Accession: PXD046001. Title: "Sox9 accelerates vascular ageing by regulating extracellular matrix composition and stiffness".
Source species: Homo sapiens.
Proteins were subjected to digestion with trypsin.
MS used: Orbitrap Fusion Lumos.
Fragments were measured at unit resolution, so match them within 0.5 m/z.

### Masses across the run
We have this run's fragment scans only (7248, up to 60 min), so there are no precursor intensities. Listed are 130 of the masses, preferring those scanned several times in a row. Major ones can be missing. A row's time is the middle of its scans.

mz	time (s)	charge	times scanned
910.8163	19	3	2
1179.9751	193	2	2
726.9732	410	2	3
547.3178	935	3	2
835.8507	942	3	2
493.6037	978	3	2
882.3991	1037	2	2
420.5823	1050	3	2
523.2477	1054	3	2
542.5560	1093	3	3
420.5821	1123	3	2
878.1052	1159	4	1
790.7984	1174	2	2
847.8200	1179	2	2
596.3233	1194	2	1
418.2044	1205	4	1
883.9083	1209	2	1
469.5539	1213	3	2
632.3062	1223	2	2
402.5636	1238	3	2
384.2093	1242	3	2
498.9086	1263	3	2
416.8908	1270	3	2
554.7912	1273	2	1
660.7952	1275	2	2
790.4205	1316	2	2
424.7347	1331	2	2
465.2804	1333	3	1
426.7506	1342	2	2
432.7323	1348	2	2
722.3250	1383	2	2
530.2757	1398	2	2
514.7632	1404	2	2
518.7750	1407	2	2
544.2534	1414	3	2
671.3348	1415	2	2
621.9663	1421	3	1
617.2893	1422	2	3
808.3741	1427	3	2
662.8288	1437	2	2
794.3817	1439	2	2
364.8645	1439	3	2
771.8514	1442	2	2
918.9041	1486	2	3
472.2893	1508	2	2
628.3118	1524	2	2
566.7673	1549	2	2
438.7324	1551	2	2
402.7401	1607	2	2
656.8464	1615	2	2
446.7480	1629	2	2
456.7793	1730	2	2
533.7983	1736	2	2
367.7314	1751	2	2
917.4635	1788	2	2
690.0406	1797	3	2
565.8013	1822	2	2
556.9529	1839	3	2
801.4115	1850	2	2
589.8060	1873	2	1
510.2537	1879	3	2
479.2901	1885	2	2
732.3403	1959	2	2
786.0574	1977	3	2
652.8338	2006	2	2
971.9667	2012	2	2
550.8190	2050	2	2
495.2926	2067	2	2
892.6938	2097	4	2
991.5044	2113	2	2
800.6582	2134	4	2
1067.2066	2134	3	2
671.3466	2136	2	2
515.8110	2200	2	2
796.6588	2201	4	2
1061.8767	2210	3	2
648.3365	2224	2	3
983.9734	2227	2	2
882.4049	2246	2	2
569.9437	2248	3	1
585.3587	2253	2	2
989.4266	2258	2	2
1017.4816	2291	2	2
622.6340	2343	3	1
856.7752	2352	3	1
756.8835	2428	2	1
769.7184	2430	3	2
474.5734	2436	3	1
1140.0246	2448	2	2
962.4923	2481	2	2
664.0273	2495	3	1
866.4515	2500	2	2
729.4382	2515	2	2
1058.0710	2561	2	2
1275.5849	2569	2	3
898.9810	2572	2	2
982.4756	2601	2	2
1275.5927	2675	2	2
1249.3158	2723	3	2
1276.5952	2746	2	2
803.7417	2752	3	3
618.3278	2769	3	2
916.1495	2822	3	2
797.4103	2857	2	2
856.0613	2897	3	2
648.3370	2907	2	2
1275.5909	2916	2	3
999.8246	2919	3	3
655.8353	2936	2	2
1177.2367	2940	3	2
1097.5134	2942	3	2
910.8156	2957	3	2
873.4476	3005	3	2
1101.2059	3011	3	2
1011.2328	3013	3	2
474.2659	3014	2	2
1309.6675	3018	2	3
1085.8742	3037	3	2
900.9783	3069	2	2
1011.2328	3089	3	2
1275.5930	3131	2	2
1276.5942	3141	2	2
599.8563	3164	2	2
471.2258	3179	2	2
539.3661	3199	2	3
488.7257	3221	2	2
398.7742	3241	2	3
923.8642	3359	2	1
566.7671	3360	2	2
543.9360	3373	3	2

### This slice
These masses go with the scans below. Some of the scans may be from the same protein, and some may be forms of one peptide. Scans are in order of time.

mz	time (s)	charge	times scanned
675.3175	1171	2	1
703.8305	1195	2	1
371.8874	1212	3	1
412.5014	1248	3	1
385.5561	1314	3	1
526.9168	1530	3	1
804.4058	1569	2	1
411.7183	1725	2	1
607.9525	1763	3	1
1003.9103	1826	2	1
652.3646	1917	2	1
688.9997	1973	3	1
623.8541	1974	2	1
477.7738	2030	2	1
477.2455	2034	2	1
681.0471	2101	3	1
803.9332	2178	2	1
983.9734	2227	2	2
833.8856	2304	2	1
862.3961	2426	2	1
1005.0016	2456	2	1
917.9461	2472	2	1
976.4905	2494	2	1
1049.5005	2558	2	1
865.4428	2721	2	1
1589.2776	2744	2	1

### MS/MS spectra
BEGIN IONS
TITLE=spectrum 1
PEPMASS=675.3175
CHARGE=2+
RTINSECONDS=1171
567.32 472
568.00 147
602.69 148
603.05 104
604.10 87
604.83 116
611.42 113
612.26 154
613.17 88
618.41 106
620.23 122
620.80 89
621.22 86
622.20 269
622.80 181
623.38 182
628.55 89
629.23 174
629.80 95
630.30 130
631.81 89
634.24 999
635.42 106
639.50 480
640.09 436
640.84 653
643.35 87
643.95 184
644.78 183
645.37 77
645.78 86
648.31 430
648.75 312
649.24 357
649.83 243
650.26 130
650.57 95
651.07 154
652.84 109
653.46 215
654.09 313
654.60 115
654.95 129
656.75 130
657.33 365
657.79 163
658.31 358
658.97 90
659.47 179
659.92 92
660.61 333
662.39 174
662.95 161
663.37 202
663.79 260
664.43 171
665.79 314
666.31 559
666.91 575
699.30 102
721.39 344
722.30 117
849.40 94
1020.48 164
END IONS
Proposed peptide: SELGNQSPSTSSR
Confidence: 0.99
Source protein: Torsin-1A-interacting protein 1 (TOR1AIP1, Q5JTV8)
Assigned peaks: 567.32 y11++ | 612.26 b6-NH3 | 629.23 b6 | 634.24 y6 | 635.42 y6 M+1 | 666.31 p-H2O++ | 699.30 b7-NH3 | 721.39 y7 | 722.30 y7 M+1 | 849.40 y8 | 1020.48 y10

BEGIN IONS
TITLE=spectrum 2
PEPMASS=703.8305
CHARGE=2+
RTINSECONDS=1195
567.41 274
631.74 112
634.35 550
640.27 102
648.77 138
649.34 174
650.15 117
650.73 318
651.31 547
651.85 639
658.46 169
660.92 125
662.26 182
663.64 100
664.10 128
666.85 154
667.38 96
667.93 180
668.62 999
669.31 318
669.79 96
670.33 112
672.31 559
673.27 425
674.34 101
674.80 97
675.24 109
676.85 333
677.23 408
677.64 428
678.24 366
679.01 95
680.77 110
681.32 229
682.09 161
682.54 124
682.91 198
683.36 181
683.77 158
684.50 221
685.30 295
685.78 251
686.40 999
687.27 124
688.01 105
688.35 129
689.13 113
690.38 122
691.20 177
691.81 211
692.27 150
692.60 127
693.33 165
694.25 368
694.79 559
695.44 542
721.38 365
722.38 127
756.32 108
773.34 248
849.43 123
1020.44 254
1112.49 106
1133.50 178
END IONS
Against scan 1, the neutral mass is about 57.03 Da heavier. Shared peaks include scan 1's y6, y7, y8, y10 and y11++. Shifted by that mass: that scan's b6 to 686.40.
Proposed peptide: (cam)-SELGNQSPSTSSR
Confidence: 0.55
Other possibilities: SE(cam)LGNQSPSTSSR (prob. 0.25)
Positional isomers that this scan does not fully resolve.
Source protein: Torsin-1A-interacting protein 1 (TOR1AIP1, Q5JTV8)
Assigned peaks for the leading candidate: 567.41 y11++ | 634.35 y6 | 686.40 b6 | 687.27 b6 M+1 | 694.79 p-H2O++ | 721.38 y7 | 722.38 y7 M+1 | 756.32 b7-NH3 | 773.34 b7 | 849.43 y8 | 1020.44 y10 | 1133.50 y11

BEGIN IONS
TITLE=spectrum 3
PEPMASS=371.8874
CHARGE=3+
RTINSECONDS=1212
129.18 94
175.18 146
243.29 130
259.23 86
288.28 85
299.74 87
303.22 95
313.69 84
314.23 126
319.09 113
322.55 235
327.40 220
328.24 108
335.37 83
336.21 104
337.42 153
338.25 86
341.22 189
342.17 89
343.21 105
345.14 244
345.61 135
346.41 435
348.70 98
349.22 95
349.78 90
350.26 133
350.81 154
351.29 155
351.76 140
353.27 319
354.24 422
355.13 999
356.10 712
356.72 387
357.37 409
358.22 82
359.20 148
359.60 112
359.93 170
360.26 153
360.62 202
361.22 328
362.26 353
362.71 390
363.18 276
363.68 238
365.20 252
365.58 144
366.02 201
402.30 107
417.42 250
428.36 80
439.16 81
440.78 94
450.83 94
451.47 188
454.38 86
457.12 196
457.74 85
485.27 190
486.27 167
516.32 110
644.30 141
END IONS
Proposed peptide: RTVQLNVQR
Confidence: 0.90
Source protein: Matrix-remodeling-associated protein 5 (MXRA5, Q9NR99)
Assigned peaks: 175.18 y1 | 243.29 b4++ | 299.74 b5++ | 303.22 y2 | 356.72 b6++ | 402.30 y3 | 485.27 b4 | 516.32 y4

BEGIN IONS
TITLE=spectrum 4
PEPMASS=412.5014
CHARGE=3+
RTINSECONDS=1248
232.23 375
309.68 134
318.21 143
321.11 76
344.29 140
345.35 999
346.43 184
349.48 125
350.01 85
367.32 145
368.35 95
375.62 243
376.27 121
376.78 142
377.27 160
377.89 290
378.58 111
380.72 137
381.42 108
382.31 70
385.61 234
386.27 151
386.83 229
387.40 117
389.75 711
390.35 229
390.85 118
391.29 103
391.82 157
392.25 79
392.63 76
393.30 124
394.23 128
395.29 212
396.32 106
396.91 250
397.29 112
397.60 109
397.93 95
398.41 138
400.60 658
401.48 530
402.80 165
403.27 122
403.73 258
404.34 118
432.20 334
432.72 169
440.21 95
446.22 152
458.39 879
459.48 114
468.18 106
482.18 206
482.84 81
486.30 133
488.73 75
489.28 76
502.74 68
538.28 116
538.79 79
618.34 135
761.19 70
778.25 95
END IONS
Proposed peptide: C(cam)C(cam)HC(cam)C(cam)LLGR
Confidence: 0.99
Source protein: Fibulin-1 (FBLN1, P23142)
Assigned peaks: 232.23 y2 | 309.68 b4++ or y5++ | 321.11 b2 | 345.35 y3 | 389.75 y6++ or b5++ | 440.21 b3-H2O | 446.22 b6++ | 458.39 y4 or y7++ | 502.74 b7++ | 538.28 y8++ | 618.34 y5 or b4 | 778.25 b5

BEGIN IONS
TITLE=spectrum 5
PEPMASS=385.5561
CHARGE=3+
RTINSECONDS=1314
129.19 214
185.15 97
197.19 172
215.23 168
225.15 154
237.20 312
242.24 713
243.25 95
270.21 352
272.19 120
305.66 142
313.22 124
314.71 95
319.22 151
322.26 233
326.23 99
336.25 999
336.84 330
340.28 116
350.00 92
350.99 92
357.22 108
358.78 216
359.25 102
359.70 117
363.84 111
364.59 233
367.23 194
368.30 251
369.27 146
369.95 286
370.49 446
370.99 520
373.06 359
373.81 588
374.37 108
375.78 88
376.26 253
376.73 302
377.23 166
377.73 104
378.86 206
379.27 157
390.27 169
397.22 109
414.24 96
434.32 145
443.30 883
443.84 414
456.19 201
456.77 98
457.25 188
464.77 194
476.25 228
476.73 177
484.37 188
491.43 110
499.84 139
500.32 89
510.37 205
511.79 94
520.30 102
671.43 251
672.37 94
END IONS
Proposed peptide: DANTALPLALR
Confidence: 0.60
Source protein: AP-5 complex subunit zeta-1 (AP5Z1, O43299), if the peptide is right
Assigned peaks: 237.20 b5++ | 270.21 y2-H2O | 359.25 y3 | 434.32 b9++ | 520.30 y10++

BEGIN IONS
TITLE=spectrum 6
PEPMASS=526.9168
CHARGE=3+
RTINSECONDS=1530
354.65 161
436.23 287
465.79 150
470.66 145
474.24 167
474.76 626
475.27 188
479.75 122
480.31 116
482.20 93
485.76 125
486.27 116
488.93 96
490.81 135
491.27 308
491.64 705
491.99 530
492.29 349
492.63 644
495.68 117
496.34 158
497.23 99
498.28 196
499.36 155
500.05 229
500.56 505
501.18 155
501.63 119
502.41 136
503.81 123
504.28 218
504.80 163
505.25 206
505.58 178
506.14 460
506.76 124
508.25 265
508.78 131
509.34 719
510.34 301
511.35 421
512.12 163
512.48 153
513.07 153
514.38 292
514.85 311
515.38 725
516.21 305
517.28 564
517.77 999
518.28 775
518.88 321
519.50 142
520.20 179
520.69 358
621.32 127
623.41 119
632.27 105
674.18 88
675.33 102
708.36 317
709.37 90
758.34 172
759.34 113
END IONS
Proposed peptide: QVC(cam)EQLISGQM(ox)NR
Confidence: 0.90
Source protein: Collagen alpha-1(XII) chain (COL12A1, Q99715)
Assigned peaks: 354.65 y6++ | 436.23 y3 | 479.75 b8++ | 508.25 b9++ | 517.28 b4 | 621.32 y5 | 708.36 y6 | 709.37 y6 M+1 | 758.34 b6

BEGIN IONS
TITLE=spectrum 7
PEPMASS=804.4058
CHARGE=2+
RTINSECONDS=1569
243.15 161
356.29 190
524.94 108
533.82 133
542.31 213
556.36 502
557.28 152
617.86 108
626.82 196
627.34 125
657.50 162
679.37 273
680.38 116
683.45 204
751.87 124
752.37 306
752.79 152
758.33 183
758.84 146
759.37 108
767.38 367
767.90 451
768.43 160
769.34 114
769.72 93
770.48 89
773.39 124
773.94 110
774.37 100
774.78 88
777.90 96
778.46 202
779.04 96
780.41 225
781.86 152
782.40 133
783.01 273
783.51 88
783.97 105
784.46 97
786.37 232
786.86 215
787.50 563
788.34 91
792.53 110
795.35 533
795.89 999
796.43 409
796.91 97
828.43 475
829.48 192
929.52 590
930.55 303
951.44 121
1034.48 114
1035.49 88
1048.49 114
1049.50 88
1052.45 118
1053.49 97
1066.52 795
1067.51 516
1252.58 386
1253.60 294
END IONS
Proposed peptide: (cam)-NALWHTGNTPGQVR
Confidence: 0.65
Source protein: Thrombospondin-1 (THBS1, P07996) (or a close relative), if the peptide is right
Assigned peaks: 243.15 b2 | 356.29 b3 | 533.82 y10++ | 542.31 b4 | 556.36 y5 | 557.28 y5 M+1 | 626.82 y11++ | 657.50 y6 | 679.37 b5 | 680.38 b5 M+1 | 683.45 y12++ | 752.37 a6 | 780.41 b6 | 795.89 p-H2O++ | 828.43 y8 | 829.48 y8 M+1 | 929.52 y9 | 930.55 y9 M+1 | 951.44 b8 | 1034.48 b9-H2O | 1052.45 b9 | 1053.49 b9 M+1 | 1066.52 y10 | 1067.51 y10 M+1 | 1252.58 y11 | 1253.60 y11 M+1

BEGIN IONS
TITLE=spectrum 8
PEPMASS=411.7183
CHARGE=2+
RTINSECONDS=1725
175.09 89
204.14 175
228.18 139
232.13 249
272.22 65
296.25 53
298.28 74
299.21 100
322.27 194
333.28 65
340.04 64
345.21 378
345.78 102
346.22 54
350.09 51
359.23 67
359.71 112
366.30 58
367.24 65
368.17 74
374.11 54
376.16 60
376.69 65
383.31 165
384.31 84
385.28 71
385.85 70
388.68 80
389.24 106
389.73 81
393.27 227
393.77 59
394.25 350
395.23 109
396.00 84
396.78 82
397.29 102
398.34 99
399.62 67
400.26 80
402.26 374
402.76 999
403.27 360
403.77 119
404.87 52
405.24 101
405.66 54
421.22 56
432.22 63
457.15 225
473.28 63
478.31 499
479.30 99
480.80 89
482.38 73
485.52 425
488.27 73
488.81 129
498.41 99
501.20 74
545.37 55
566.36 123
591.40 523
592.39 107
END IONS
Proposed peptide: C(cam)ALGVFR
Confidence: 0.65
Source protein: 26S proteasome non-ATPase regulatory subunit 2 (PSMD2, Q13200), if the peptide is right
Assigned peaks: 175.09 y1 | 204.14 a2 | 232.13 b2 | 322.27 y2 | 345.21 b3 | 402.26 b4 | 402.76 p-H2O++ | 421.22 y3 | 473.28 a5 | 478.31 y4 | 479.30 y4 M+1 | 501.20 b5 | 591.40 y5 | 592.39 y5 M+1

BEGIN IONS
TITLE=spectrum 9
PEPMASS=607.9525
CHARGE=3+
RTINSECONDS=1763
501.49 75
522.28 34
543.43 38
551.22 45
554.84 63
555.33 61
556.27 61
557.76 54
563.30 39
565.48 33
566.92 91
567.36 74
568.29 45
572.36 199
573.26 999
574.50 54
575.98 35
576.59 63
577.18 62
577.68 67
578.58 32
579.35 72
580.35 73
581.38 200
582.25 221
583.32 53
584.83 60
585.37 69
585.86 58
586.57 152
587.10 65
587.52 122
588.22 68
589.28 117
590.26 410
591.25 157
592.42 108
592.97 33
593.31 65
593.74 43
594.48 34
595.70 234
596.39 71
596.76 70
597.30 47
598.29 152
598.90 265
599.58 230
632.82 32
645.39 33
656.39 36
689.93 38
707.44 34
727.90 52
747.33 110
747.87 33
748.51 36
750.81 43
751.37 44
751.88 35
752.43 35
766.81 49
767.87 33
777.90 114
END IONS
Proposed peptide: KSIDEM(ox)NNAWENLNK
Confidence: 0.60
Source protein: Microtubule-actin cross-linking factor 1, isoforms 1/2/3/4/5 (MACF1, Q9UPN3), if the peptide is right
Assigned peaks: 573.26 b5 | 747.33 y12++

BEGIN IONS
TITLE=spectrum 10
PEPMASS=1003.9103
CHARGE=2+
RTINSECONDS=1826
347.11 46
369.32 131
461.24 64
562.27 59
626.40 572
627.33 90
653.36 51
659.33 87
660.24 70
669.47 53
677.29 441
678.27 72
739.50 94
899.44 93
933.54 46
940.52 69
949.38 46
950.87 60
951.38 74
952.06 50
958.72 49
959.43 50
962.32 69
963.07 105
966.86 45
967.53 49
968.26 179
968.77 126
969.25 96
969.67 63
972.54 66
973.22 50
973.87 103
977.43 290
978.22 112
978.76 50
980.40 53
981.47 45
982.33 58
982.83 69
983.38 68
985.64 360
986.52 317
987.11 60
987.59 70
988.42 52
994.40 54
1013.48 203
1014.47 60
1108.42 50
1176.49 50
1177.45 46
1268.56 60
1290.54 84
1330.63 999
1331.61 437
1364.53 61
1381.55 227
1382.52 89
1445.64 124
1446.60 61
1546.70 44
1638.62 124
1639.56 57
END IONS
Proposed peptide: (cam)-C(cam)ENTDPGYNC(cam)LPC(cam)PPR
Confidence: 0.60
Other possibilities: C(cam)E(cam)NTDPGYNC(cam)LPC(cam)PPR (prob. 0.15)
Positional isomers that this scan does not fully resolve.
Source protein: Thrombospondin-1 (THBS1, P07996), if the peptide is right
Assigned peaks for the leading candidate: 347.11 b2 | 369.32 y3 | 461.24 b3 | 562.27 b4 | 626.40 y5 | 627.33 y5 M+1 | 659.33 b5-H2O | 677.29 b5 | 678.27 b5 M+1 | 739.50 y6 | 899.44 y7 | 977.43 b8-NH3 | 994.40 b8 | 1013.48 y8 | 1014.47 y8 M+1 | 1108.42 b9 | 1176.49 y9 | 1177.45 y9 M+1 | 1268.56 b10 | 1330.63 y11 | 1331.61 y11 M+1 | 1364.53 b11-NH3 | 1381.55 b11 | 1382.52 b11 M+1 | 1445.64 y12 | 1446.60 y12 M+1 | 1546.70 y13 | 1638.62 b13 | 1639.56 b13 M+1

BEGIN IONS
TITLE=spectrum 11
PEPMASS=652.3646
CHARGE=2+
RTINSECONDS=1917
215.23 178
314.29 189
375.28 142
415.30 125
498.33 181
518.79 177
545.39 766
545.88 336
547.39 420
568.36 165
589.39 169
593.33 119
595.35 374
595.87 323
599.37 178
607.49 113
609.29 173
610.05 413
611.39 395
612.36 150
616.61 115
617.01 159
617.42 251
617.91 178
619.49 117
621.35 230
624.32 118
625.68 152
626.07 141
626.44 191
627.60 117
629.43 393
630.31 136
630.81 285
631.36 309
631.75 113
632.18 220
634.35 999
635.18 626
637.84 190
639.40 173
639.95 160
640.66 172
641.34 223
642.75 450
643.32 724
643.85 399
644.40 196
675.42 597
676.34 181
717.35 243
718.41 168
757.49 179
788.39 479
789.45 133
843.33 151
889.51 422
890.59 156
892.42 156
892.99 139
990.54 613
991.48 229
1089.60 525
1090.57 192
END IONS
Proposed peptide: TIVTTLQD(cam)SIR
Confidence: 0.90
Source protein: Thrombospondin-1 (THBS1, P07996)
Assigned peaks: 215.23 b2 | 314.29 b3 | 375.28 y3 | 415.30 b4 | 498.33 b5-H2O | 545.39 y9++ | 547.39 y4 | 611.39 b6-H2O | 612.36 b6-H2O M+1 | 629.43 b6 | 630.31 b6 M+1 | 643.32 p-H2O++ | 675.42 y5 | 676.34 y5 M+1 | 757.49 b7 | 788.39 y6 | 789.45 y6 M+1 | 889.51 y7 | 890.59 y7 M+1 | 990.54 y8 | 991.48 y8 M+1 | 1089.60 y9 | 1090.57 y9 M+1

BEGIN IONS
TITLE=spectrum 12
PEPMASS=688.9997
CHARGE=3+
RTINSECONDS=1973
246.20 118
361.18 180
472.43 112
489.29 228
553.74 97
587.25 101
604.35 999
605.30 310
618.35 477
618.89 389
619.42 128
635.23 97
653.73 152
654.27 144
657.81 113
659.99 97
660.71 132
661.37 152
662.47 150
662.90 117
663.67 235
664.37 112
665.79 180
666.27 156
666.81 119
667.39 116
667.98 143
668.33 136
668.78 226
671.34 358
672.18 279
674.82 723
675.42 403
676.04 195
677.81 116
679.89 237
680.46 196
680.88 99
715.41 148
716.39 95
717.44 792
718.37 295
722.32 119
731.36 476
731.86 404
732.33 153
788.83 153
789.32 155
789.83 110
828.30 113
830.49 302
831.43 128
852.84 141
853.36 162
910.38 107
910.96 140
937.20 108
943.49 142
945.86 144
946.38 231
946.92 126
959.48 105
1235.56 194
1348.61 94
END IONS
Proposed peptide: RAEDGSVIDYELIDQDAR
Confidence: 0.99
Source protein: Annexin A2 (ANXA2, P07355)
Assigned peaks: 246.20 y2 | 361.18 y3 | 472.43 b9++ | 489.29 y4 | 553.74 b10++ | 587.25 y5-NH3 | 604.35 y5 | 605.30 y5 M+1 | 618.35 b11++ | 674.82 b12++ | 715.41 b7 | 717.44 y6 | 718.37 y6 M+1 | 731.36 b13++ | 830.49 y7 | 831.43 y7 M+1 | 852.84 b15++ | 910.38 b16++ or y16-H2O++ | 937.20 b17-H2O++ | 943.49 b9 | 959.48 y8 | 1235.56 b11 | 1348.61 b12

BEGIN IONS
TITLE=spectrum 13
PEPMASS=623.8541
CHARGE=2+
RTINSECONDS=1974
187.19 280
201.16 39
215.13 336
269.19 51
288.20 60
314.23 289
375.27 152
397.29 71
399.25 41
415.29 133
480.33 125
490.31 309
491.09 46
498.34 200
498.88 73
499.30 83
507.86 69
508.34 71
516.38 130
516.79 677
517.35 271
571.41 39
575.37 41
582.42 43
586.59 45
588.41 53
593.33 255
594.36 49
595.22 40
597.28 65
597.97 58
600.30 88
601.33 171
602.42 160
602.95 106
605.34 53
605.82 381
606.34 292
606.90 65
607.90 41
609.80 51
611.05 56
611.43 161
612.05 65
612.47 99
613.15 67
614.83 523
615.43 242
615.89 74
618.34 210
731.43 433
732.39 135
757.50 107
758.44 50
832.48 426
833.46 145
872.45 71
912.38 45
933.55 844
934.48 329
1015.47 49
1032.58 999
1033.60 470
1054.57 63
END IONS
Compared with scan 11, the neutral mass is about 57.02 Da lighter. Recurring here: scan 11's b2, b3, b4, b7 and y3. Moved by the same mass: that scan's y4 to 490.31, y5 to 618.34, y6 to 731.43, y7 to 832.48, y8 to 933.55.
Proposed peptide: TIVTTLQDSIR
Confidence: 0.99
Source protein: Thrombospondin-1 (THBS1, P07996)
Assigned peaks: 187.19 a2 | 215.13 b2 | 288.20 y2 | 314.23 b3 | 375.27 y3 | 397.29 b4-H2O | 415.29 b4 | 490.31 y4 | 498.34 b5-H2O | 516.38 b5 | 516.79 y9++ | 600.30 y5-H2O | 601.33 y5-NH3 | 611.43 b6-H2O | 614.83 p-H2O++ | 618.34 y5 | 731.43 y6 | 732.39 y6 M+1 | 757.50 b7 | 758.44 b7 M+1 | 832.48 y7 | 833.46 y7 M+1 | 872.45 b8 | 933.55 y8 | 934.48 y8 M+1 | 1015.47 y9-NH3 | 1032.58 y9 | 1033.60 y9 M+1 | 1054.57 b10-H2O

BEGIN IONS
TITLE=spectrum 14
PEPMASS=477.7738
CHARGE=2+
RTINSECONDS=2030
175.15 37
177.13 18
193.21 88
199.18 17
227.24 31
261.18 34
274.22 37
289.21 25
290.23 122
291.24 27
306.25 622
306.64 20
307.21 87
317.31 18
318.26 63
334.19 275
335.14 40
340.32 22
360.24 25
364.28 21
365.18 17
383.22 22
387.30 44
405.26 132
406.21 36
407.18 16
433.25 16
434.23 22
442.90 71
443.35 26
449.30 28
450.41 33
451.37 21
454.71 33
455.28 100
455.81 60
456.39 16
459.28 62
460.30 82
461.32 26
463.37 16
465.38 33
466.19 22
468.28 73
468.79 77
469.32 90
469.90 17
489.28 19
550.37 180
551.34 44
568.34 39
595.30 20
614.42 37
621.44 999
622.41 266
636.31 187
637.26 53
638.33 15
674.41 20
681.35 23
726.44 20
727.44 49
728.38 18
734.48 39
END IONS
Proposed peptide: (cam)-YIAYLVR
Confidence: 0.85
Source protein: Collagen alpha-3(VI) chain (COL6A3, P12111)
Assigned peaks: 175.15 y1 | 193.21 a1 | 274.22 y2 | 306.25 a2 | 334.19 b2 | 405.26 b3 | 406.21 b3 M+1 | 550.37 y4 | 551.34 y4 M+1 | 568.34 b4 | 621.44 y5 | 622.41 y5 M+1 | 681.35 b5 | 734.48 y6

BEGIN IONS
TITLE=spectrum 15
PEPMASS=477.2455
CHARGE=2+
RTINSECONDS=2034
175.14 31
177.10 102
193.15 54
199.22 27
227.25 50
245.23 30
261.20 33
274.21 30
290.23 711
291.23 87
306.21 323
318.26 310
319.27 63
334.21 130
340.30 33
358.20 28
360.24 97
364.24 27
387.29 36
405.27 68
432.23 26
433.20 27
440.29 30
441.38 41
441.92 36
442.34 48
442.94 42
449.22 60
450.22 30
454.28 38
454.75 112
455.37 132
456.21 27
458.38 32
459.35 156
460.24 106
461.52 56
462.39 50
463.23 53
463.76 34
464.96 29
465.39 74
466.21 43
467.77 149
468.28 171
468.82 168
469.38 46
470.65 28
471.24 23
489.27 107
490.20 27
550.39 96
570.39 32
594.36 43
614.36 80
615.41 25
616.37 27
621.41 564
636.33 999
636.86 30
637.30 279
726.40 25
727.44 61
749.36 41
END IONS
Proposed peptide: (cam)-FLFEGQR
Confidence: 0.85
Source protein: Small ubiquitin-related modifier 1 (SUMO1, P63165) (or a close relative)
Assigned peaks: 175.14 y1 | 177.10 a1 | 290.23 a2 | 318.26 b2 | 360.24 y3 | 465.39 b3 | 468.28 p-H2O++ | 471.24 y4-H2O | 489.27 y4 | 490.20 y4 M+1 | 594.36 b4 | 636.33 y5 | 749.36 y6

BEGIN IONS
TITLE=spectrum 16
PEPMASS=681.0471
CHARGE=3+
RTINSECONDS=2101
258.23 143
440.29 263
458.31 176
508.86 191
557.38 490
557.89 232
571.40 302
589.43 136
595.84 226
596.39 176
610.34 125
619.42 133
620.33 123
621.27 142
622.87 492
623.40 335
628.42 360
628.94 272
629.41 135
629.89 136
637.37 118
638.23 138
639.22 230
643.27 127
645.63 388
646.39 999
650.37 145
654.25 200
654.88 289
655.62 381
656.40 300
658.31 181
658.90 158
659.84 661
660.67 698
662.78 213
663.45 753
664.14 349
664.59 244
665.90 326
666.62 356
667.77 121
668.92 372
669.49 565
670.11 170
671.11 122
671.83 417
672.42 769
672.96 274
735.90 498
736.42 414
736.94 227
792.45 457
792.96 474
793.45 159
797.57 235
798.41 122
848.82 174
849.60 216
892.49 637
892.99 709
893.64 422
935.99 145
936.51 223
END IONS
Proposed peptide: (cam)-LSSLIILMPHHVEPLER
Confidence: 0.85
Source protein: Serpin H1 (SERPINH1, P50454)
Assigned peaks: 258.23 b2 | 440.29 b4-H2O or y7++ | 458.31 b4 | 508.86 y8++ | 557.38 y9++ | 571.40 b5 | 622.87 y10++ | 643.27 y5 | 650.37 b11++ | 735.90 y12++ | 792.45 y13++ | 797.57 b7 | 798.41 b7 M+1 | 892.99 y15++ | 935.99 y16++

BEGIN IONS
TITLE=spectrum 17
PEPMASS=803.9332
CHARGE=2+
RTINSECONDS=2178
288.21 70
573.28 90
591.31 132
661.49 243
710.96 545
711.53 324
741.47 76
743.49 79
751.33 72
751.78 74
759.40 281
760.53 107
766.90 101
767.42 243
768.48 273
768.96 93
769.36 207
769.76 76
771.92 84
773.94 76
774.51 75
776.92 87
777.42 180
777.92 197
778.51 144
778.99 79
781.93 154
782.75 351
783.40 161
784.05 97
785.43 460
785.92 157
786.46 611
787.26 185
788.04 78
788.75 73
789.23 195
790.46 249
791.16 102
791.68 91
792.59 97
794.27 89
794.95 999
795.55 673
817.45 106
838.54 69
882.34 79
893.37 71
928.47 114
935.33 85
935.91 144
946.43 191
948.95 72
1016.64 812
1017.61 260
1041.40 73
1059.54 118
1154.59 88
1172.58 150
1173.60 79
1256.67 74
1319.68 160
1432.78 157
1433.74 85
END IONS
Proposed peptide: E(cam)FTRPEEIIFLR
Confidence: 0.45
Other possibilities: (cam)-EFTRPEEIIFLR (prob. 0.35)
Positional isomers that this scan does not fully resolve.
Source protein: Fibulin-1 (FBLN1, P23142)
Assigned peaks for the leading candidate: 288.21 y2 | 573.28 b4-H2O | 591.31 b4 | 661.49 y5 | 710.96 y11++ | 790.46 y6 | 794.95 p-H2O++ | 817.45 b6 | 928.47 b7-H2O | 946.43 b7 | 1016.64 y8 | 1017.61 y8 M+1 | 1041.40 b8-H2O | 1059.54 b8 | 1154.59 b9-H2O | 1172.58 b9 | 1173.60 b9 M+1 | 1256.67 y10-NH3 | 1319.68 b10 | 1432.78 b11 | 1433.74 b11 M+1

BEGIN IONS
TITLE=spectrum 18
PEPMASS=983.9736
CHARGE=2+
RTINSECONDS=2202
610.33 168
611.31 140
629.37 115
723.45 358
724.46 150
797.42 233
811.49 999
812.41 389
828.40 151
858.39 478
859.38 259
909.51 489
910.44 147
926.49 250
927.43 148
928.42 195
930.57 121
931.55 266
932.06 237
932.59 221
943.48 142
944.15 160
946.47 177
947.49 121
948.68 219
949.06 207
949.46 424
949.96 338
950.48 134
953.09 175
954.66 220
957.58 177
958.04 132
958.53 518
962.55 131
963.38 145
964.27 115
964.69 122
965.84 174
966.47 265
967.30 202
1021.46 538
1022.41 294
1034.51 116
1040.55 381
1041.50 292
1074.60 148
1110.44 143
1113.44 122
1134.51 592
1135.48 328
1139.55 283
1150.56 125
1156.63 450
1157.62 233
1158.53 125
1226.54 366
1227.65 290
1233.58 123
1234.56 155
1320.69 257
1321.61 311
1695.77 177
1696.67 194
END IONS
Proposed peptide: EGPYSISVLYGD(cam)EEVPR
Confidence: 0.30
Source protein: Filamin-A (FLNA, P21333), if the peptide is right
Assigned peaks: 629.37 y5 | 858.39 y7 | 859.38 y7 M+1 | 928.42 b9-H2O | 946.47 b9 | 947.49 b9 M+1 | 1021.46 y8 | 1022.41 y8 M+1 | 1134.51 y9 | 1135.48 y9 M+1 | 1233.58 y10 | 1320.69 y11 | 1695.77 b15 | 1696.67 b15 M+1

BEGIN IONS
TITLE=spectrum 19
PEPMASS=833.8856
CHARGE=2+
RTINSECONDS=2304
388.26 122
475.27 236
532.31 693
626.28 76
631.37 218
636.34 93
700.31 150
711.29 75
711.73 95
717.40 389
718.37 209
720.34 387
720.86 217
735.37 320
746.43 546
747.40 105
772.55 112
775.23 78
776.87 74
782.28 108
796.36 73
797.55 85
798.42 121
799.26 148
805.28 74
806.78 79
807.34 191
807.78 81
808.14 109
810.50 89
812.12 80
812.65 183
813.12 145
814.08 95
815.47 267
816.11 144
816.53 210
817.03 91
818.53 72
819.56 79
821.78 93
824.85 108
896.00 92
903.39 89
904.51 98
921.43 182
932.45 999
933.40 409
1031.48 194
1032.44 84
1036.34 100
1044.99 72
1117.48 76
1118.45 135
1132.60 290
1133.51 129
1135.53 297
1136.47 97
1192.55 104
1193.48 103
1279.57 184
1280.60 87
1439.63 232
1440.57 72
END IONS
Proposed peptide: NIC(cam)FTVWDVGGQDR
Confidence: 0.99
Source protein: ADP-ribosylation factor 4 (ARF4, P18085)
Assigned peaks: 388.26 b3 | 475.27 y4 | 532.31 y5 | 631.37 y6 | 636.34 b5 | 711.29 y12-H2O++ | 717.40 b6-H2O | 720.34 y12++ | 735.37 b6 | 746.43 y7 | 747.40 y7 M+1 | 776.87 y13++ | 824.85 p-H2O++ | 903.39 b7-H2O | 904.51 b7-NH3 | 921.43 b7 | 932.45 y8 | 933.40 y8 M+1 | 1031.48 y9 | 1032.44 y9 M+1 | 1036.34 b8 | 1117.48 b9-H2O | 1118.45 b9-NH3 | 1132.60 y10 | 1133.51 y10 M+1 | 1135.53 b9 | 1136.47 b9 M+1 | 1192.55 b10 | 1279.57 y11 | 1280.60 y11 M+1 | 1439.63 y12 | 1440.57 y12 M+1

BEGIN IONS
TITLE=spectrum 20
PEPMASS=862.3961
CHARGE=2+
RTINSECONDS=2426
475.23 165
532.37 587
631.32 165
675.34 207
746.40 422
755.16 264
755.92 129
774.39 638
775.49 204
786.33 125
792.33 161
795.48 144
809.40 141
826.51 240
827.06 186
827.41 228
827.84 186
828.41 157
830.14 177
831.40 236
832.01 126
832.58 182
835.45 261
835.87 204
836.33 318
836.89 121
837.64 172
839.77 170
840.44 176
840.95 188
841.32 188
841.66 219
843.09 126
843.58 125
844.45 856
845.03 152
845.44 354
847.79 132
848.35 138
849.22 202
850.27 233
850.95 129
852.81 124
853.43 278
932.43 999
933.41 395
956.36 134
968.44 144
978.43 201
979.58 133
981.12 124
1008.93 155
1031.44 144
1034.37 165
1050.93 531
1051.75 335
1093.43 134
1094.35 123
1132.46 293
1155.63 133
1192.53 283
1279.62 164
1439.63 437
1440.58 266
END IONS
Relative to scan 19, the neutral mass is about 57.02 Da heavier. Shared peaks include that scan's y5, y6, y7, y8, y9, y10, y11 and y12. Shifted by that mass: that scan's b6 to 792.33, b7 to 978.43, b8 to 1093.43, b9 to 1192.53.
Proposed peptide: (cam)-NIC(cam)FTVWDVGGQDR
Confidence: 0.70
Source protein: ADP-ribosylation factor 4 (ARF4, P18085), if the peptide is right
Assigned peaks: 475.23 y4 | 532.37 y5 | 631.32 y6 | 675.34 b5-H2O | 746.40 y7 | 774.39 b6-H2O | 775.49 b6-H2O M+1 | 792.33 b6 | 853.43 p-H2O++ | 932.43 y8 | 933.41 y8 M+1 | 978.43 b7 | 979.58 b7 M+1 | 1031.44 y9 | 1093.43 b8 | 1132.46 y10 | 1192.53 b9 | 1279.62 y11 | 1439.63 y12 | 1440.58 y12 M+1

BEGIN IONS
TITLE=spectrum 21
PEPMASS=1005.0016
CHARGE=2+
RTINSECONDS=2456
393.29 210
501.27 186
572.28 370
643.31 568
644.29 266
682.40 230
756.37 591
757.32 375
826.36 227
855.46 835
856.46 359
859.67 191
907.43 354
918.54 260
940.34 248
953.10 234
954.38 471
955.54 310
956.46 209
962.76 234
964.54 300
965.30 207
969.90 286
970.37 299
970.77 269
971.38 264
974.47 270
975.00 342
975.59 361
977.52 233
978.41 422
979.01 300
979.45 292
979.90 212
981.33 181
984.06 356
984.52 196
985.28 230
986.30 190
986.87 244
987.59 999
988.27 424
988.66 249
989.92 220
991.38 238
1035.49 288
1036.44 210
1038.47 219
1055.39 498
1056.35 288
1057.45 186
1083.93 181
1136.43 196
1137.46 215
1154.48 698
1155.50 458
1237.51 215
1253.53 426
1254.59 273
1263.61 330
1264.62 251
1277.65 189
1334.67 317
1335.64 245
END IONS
Proposed peptide: VFEVSLADLQND(cam)EVAFR
Confidence: 0.25
Other possibilities: VFEVSLADLQNDE(cam)VAFR (prob. 0.15)
Positional isomers that this scan does not fully resolve.
Source protein: Small ribosomal subunit protein eS1 (RPS3A, P61247), if the peptide is right
Assigned peaks for the leading candidate: 393.29 y3 | 907.43 y7 | 974.47 b9 | 1035.49 y8 | 1036.44 y8 M+1 | 1263.61 y10 | 1264.62 y10 M+1 | 1334.67 y11 | 1335.64 y11 M+1

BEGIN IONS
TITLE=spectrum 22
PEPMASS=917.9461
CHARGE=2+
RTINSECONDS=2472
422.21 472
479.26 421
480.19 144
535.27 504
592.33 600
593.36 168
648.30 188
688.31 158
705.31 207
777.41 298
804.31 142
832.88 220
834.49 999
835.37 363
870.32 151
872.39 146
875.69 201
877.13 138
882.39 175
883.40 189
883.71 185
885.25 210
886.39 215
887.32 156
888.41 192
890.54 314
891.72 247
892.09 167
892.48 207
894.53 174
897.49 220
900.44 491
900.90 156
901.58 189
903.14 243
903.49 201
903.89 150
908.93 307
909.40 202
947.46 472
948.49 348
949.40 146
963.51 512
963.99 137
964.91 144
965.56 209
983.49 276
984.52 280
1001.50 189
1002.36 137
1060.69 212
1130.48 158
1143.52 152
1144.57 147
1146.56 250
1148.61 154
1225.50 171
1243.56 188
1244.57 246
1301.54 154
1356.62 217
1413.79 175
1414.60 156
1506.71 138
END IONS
Proposed peptide: no confident match

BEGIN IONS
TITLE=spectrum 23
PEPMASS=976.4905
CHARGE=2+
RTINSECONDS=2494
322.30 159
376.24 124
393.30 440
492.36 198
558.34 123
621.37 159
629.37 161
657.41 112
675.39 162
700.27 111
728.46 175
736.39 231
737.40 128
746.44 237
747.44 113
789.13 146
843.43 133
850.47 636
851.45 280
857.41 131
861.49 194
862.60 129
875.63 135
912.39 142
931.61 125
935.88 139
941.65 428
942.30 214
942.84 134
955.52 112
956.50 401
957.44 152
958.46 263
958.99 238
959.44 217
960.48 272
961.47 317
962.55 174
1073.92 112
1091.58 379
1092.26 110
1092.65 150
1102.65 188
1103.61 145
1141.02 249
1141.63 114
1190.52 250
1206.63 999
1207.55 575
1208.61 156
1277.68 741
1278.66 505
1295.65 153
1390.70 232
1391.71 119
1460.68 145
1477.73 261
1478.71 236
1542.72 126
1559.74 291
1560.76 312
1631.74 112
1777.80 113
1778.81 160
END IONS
Proposed peptide: VFEVSLADLQNDEVAFR
Confidence: 0.99
Source protein: Small ribosomal subunit protein eS1 (RPS3A, P61247)
Assigned peaks: 322.30 y2 | 376.24 b3 | 393.30 y3 | 492.36 y4 | 621.37 y5 | 657.41 b6-H2O | 675.39 b6 | 728.46 b7-H2O | 736.39 y6 | 737.40 y6 M+1 | 746.44 b7 | 747.44 b7 M+1 | 789.13 y14++ | 843.43 b8-H2O | 850.47 y7 | 851.45 y7 M+1 | 861.49 b8 | 862.60 b8 M+1 | 956.50 b9-H2O | 957.44 b9-H2O M+1 | 960.48 y8-H2O | 961.47 y8-NH3 | 962.55 y8-NH3 M+1 | 1091.58 y9 | 1102.65 b10 | 1103.61 b10 M+1 | 1206.63 y10 | 1207.55 y10 M+1 | 1277.68 y11 | 1278.66 y11 M+1 | 1390.70 y12 | 1391.71 y12 M+1 | 1460.68 b13 | 1477.73 y13 | 1478.71 y13 M+1 | 1542.72 b14-NH3 | 1559.74 b14 | 1560.76 b14 M+1 | 1777.80 b16

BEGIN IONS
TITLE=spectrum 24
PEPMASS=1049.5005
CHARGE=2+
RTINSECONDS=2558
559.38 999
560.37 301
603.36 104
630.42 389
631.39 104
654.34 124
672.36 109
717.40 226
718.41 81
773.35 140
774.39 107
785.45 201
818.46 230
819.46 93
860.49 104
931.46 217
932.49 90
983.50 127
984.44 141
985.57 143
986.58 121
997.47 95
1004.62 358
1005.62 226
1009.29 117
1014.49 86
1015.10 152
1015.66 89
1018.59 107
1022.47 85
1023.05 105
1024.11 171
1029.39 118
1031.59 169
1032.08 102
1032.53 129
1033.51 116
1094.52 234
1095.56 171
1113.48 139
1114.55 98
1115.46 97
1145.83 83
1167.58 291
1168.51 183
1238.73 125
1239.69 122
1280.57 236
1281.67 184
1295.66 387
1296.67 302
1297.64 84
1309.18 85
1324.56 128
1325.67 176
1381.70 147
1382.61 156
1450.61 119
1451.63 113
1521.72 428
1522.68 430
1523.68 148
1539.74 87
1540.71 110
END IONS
Proposed peptide: (cam)-DITDTSIGAYWTSAPGMVR
Confidence: 0.55
Other possibilities: DITD(cam)TSIGAYWTSAPGMVR (prob. 0.05); D(cam)ITDTSIGAYWTSAPGMVR (prob. 0.05)
Positional isomers that this scan does not fully resolve.
Source protein: Collagen alpha-1(XII) chain (COL12A1, Q99715), if the peptide is right
Assigned peaks for the leading candidate: 559.38 y5 | 560.37 y5 M+1 | 603.36 b5 | 630.42 y6 | 631.39 y6 M+1 | 672.36 b6-H2O | 717.40 y7 | 718.41 y7 M+1 | 785.45 b7-H2O | 818.46 y8 | 819.46 y8 M+1 | 860.49 b8 | 931.46 b9 | 932.49 b9 M+1 | 1004.62 y9 | 1005.62 y9 M+1 | 1094.52 b10 | 1095.56 b10 M+1 | 1167.58 y10 | 1168.51 y10 M+1 | 1238.73 y11 | 1239.69 y11 M+1 | 1280.57 b11 | 1281.67 b11 M+1 | 1295.66 y12 | 1296.67 y12 M+1 | 1381.70 b12 | 1382.61 b12 M+1 | 1450.61 b13-H2O | 1451.63 b13-H2O M+1 | 1521.72 b14-H2O | 1522.68 b14-H2O M+1 | 1539.74 b14

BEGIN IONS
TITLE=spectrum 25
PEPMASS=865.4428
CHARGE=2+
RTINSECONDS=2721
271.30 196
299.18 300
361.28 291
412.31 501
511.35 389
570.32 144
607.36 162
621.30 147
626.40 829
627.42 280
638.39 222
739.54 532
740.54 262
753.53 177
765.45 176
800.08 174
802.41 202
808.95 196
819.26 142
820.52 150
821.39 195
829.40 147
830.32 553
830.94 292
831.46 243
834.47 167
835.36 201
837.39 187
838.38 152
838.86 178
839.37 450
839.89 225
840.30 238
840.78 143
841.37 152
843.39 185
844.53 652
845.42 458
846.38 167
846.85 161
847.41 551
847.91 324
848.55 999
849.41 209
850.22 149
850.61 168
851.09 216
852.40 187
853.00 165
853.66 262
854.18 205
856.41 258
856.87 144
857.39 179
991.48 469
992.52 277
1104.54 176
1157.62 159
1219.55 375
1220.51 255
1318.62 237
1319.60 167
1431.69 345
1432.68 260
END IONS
Proposed peptide: RAALVDLEPGTMDSVR
Confidence: 0.90
Source protein: Tubulin beta-6 chain (TUBB6, Q9BUF5)
Assigned peaks: 271.30 a3 | 299.18 b3 | 361.28 y3 | 412.31 b4 | 511.35 b5 | 607.36 y5 | 626.40 b6 | 627.42 b6 M+1 | 739.54 b7 | 740.54 b7 M+1 | 765.45 y7 | 856.41 p-H2O++ | 991.48 y9 | 992.52 y9 M+1 | 1104.54 y10 | 1219.55 y11 | 1220.51 y11 M+1 | 1318.62 y12 | 1319.60 y12 M+1 | 1431.69 y13 | 1432.68 y13 M+1

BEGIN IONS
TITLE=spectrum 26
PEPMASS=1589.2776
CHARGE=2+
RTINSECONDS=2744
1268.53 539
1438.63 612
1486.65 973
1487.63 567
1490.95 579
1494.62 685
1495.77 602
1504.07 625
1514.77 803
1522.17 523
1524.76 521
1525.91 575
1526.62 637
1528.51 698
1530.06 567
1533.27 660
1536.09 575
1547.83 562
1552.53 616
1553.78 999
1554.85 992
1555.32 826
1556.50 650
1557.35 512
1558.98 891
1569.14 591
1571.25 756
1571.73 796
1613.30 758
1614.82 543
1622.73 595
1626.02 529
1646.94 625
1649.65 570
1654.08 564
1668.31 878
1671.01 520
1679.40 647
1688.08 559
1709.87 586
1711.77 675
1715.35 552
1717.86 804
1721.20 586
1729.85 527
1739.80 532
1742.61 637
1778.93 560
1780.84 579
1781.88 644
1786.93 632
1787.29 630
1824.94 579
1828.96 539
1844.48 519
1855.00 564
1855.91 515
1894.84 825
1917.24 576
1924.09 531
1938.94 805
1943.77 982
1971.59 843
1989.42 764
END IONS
Proposed peptide: EGTQYALSVTALYASGAGDALFGEGTTLEER
Confidence: 0.40
Source protein: Collagen alpha-1(XII) chain (COL12A1, Q99715), if the peptide is right
Assigned peaks: 1494.62 y14 | 1495.77 y14 M+1 | 1622.73 y16 | 1709.87 y17 | 1780.84 y18 | 1781.88 y18 M+1 | 1943.77 y19

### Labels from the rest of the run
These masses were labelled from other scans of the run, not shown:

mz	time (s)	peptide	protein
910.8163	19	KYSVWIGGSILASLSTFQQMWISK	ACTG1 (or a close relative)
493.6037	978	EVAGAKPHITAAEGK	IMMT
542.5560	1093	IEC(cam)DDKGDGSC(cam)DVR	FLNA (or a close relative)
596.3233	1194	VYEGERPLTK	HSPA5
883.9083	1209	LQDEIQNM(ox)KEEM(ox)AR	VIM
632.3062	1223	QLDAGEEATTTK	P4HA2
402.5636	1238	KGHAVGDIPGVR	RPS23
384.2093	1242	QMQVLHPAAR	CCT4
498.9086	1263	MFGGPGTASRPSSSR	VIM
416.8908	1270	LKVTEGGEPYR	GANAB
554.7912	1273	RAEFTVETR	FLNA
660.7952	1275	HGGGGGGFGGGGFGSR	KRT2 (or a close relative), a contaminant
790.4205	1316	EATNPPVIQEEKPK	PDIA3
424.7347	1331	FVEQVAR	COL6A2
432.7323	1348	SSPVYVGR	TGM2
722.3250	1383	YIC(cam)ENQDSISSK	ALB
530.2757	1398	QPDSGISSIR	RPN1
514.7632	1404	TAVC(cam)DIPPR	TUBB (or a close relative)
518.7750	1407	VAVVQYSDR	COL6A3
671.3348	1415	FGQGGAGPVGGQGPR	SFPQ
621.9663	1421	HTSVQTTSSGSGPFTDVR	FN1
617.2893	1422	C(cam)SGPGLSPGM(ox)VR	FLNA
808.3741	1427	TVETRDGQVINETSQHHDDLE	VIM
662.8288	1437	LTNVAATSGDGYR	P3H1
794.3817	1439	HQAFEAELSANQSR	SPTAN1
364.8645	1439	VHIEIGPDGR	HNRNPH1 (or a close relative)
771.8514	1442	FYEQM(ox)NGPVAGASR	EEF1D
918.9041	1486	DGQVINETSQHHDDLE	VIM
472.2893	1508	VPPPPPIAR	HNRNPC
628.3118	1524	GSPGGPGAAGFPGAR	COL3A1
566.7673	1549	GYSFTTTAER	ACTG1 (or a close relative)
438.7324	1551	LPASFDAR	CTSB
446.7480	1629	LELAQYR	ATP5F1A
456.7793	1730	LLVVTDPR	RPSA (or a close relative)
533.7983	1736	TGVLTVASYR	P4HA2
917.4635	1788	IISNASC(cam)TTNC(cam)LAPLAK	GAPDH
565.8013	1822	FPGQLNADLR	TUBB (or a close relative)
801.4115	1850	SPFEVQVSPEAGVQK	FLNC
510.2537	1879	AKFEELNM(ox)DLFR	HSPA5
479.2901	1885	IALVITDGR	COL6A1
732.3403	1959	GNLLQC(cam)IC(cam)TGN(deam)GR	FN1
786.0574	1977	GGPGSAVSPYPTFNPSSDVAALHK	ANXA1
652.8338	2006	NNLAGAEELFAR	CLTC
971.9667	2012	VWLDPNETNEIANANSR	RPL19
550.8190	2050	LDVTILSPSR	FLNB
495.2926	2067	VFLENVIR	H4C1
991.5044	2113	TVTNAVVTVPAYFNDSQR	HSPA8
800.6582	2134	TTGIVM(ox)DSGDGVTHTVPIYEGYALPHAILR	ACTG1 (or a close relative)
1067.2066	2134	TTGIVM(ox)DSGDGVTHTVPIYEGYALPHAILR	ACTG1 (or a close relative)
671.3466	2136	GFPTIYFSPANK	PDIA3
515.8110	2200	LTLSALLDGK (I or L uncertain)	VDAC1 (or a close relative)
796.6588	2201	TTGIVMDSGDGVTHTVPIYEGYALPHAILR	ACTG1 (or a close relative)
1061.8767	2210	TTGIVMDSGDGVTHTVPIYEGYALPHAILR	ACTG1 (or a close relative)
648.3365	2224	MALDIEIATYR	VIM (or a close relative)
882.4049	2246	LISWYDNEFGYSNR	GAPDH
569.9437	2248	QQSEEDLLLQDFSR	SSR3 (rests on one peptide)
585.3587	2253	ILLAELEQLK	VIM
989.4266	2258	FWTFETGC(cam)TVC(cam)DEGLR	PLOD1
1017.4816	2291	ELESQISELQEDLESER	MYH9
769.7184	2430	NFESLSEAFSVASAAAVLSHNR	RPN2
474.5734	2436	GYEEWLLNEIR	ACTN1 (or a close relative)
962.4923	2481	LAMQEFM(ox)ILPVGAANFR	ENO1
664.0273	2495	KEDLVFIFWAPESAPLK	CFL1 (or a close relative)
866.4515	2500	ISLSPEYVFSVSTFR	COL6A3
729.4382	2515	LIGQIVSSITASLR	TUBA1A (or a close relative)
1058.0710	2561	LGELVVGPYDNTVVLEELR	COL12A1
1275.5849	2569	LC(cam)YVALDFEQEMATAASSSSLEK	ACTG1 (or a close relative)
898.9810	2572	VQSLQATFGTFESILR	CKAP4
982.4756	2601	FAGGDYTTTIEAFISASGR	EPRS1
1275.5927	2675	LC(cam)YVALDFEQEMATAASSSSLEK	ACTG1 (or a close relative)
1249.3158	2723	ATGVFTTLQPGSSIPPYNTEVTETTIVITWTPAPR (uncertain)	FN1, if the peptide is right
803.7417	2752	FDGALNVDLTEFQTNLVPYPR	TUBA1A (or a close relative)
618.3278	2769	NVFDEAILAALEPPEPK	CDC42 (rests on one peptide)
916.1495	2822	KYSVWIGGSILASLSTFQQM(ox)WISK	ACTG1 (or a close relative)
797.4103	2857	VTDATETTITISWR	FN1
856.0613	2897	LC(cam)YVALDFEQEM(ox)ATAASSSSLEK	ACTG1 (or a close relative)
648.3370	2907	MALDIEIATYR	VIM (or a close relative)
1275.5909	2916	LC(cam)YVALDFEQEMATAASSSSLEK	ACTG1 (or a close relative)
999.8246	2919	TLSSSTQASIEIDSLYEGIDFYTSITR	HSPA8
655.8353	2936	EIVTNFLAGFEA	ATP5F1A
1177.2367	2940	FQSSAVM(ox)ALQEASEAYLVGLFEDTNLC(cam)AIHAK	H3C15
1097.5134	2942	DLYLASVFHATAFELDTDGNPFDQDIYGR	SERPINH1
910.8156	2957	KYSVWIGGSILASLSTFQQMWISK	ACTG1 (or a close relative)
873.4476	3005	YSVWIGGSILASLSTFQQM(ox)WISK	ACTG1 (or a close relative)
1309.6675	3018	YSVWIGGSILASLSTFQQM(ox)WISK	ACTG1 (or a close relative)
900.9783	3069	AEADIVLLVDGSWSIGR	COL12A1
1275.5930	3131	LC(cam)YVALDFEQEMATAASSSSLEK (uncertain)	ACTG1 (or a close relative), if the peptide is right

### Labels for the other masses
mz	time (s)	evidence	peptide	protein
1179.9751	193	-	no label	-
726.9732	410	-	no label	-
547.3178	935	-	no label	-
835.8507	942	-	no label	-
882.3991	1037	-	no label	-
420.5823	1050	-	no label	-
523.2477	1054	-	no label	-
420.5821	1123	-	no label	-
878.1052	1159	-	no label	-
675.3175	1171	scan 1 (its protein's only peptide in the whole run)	SELGNQSPSTSSR	TOR1AIP1 (rests on one peptide)
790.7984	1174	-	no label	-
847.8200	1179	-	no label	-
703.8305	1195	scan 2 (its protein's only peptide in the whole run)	(cam)-SELGNQSPSTSSR (site uncertain)	TOR1AIP1 (rests on one peptide)
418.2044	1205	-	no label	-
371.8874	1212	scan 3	RTVQLNVQR	MXRA5
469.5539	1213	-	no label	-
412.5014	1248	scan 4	C(cam)C(cam)HC(cam)C(cam)LLGR	FBLN1
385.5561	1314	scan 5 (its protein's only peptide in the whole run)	DANTALPLALR (uncertain)	AP5Z1, if the peptide is right (rests on one peptide)
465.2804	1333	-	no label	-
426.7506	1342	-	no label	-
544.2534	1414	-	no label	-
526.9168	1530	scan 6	QVC(cam)EQLISGQM(ox)NR	COL12A1
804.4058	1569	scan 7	(cam)-NALWHTGNTPGQVR (uncertain)	THBS1 (or a close relative), if the peptide is right
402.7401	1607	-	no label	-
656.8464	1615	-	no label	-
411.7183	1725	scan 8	C(cam)ALGVFR (uncertain)	PSMD2, if the peptide is right
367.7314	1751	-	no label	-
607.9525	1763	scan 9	KSIDEM(ox)NNAWENLNK (uncertain)	MACF1, if the peptide is right
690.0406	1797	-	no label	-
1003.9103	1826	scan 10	(cam)-C(cam)ENTDPGYNC(cam)LPC(cam)PPR (uncertain)	THBS1, if the peptide is right
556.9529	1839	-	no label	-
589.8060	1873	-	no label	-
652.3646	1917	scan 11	TIVTTLQD(cam)SIR	THBS1
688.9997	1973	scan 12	RAEDGSVIDYELIDQDAR	ANXA2
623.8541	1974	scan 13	TIVTTLQDSIR	THBS1
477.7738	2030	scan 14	(cam)-YIAYLVR	COL6A3
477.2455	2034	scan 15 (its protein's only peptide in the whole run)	(cam)-FLFEGQR	SUMO1 (or a close relative) (rests on one peptide)
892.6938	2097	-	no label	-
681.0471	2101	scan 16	(cam)-LSSLIILMPHHVEPLER	SERPINH1
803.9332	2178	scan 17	E(cam)FTRPEEIIFLR (site uncertain)	FBLN1
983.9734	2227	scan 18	EGPYSISVLYGD(cam)EEVPR (only a guess)	FLNA, if the peptide is right
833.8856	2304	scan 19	NIC(cam)FTVWDVGGQDR	ARF4
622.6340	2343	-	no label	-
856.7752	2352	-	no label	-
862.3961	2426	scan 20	(cam)-NIC(cam)FTVWDVGGQDR (uncertain)	ARF4, if the peptide is right
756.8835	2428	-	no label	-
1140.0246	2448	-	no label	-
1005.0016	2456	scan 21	VFEVSLADLQND(cam)EVAFR (only a guess)	RPS3A, if the peptide is right
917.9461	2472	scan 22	no label	-
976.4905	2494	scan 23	VFEVSLADLQNDEVAFR	RPS3A
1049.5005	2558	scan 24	(cam)-DITDTSIGAYWTSAPGMVR (uncertain)	COL12A1, if the peptide is right
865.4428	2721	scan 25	RAALVDLEPGTMDSVR	TUBB6
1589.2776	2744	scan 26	EGTQYALSVTALYASGAGDALFGEGTTLEER (only a guess)	COL12A1, if the peptide is right
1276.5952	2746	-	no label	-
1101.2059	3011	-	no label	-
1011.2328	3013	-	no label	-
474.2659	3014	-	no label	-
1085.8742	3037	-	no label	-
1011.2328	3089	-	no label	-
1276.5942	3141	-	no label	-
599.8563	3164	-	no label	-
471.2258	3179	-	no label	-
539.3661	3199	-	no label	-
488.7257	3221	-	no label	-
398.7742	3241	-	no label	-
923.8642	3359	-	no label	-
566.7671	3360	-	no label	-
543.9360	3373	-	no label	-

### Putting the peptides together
- Scans 4 and 17: 2 peptides of Fibulin-1 (FBLN1, P23142). These scans cover residues 109-117 and 608-619 of its 703 residues.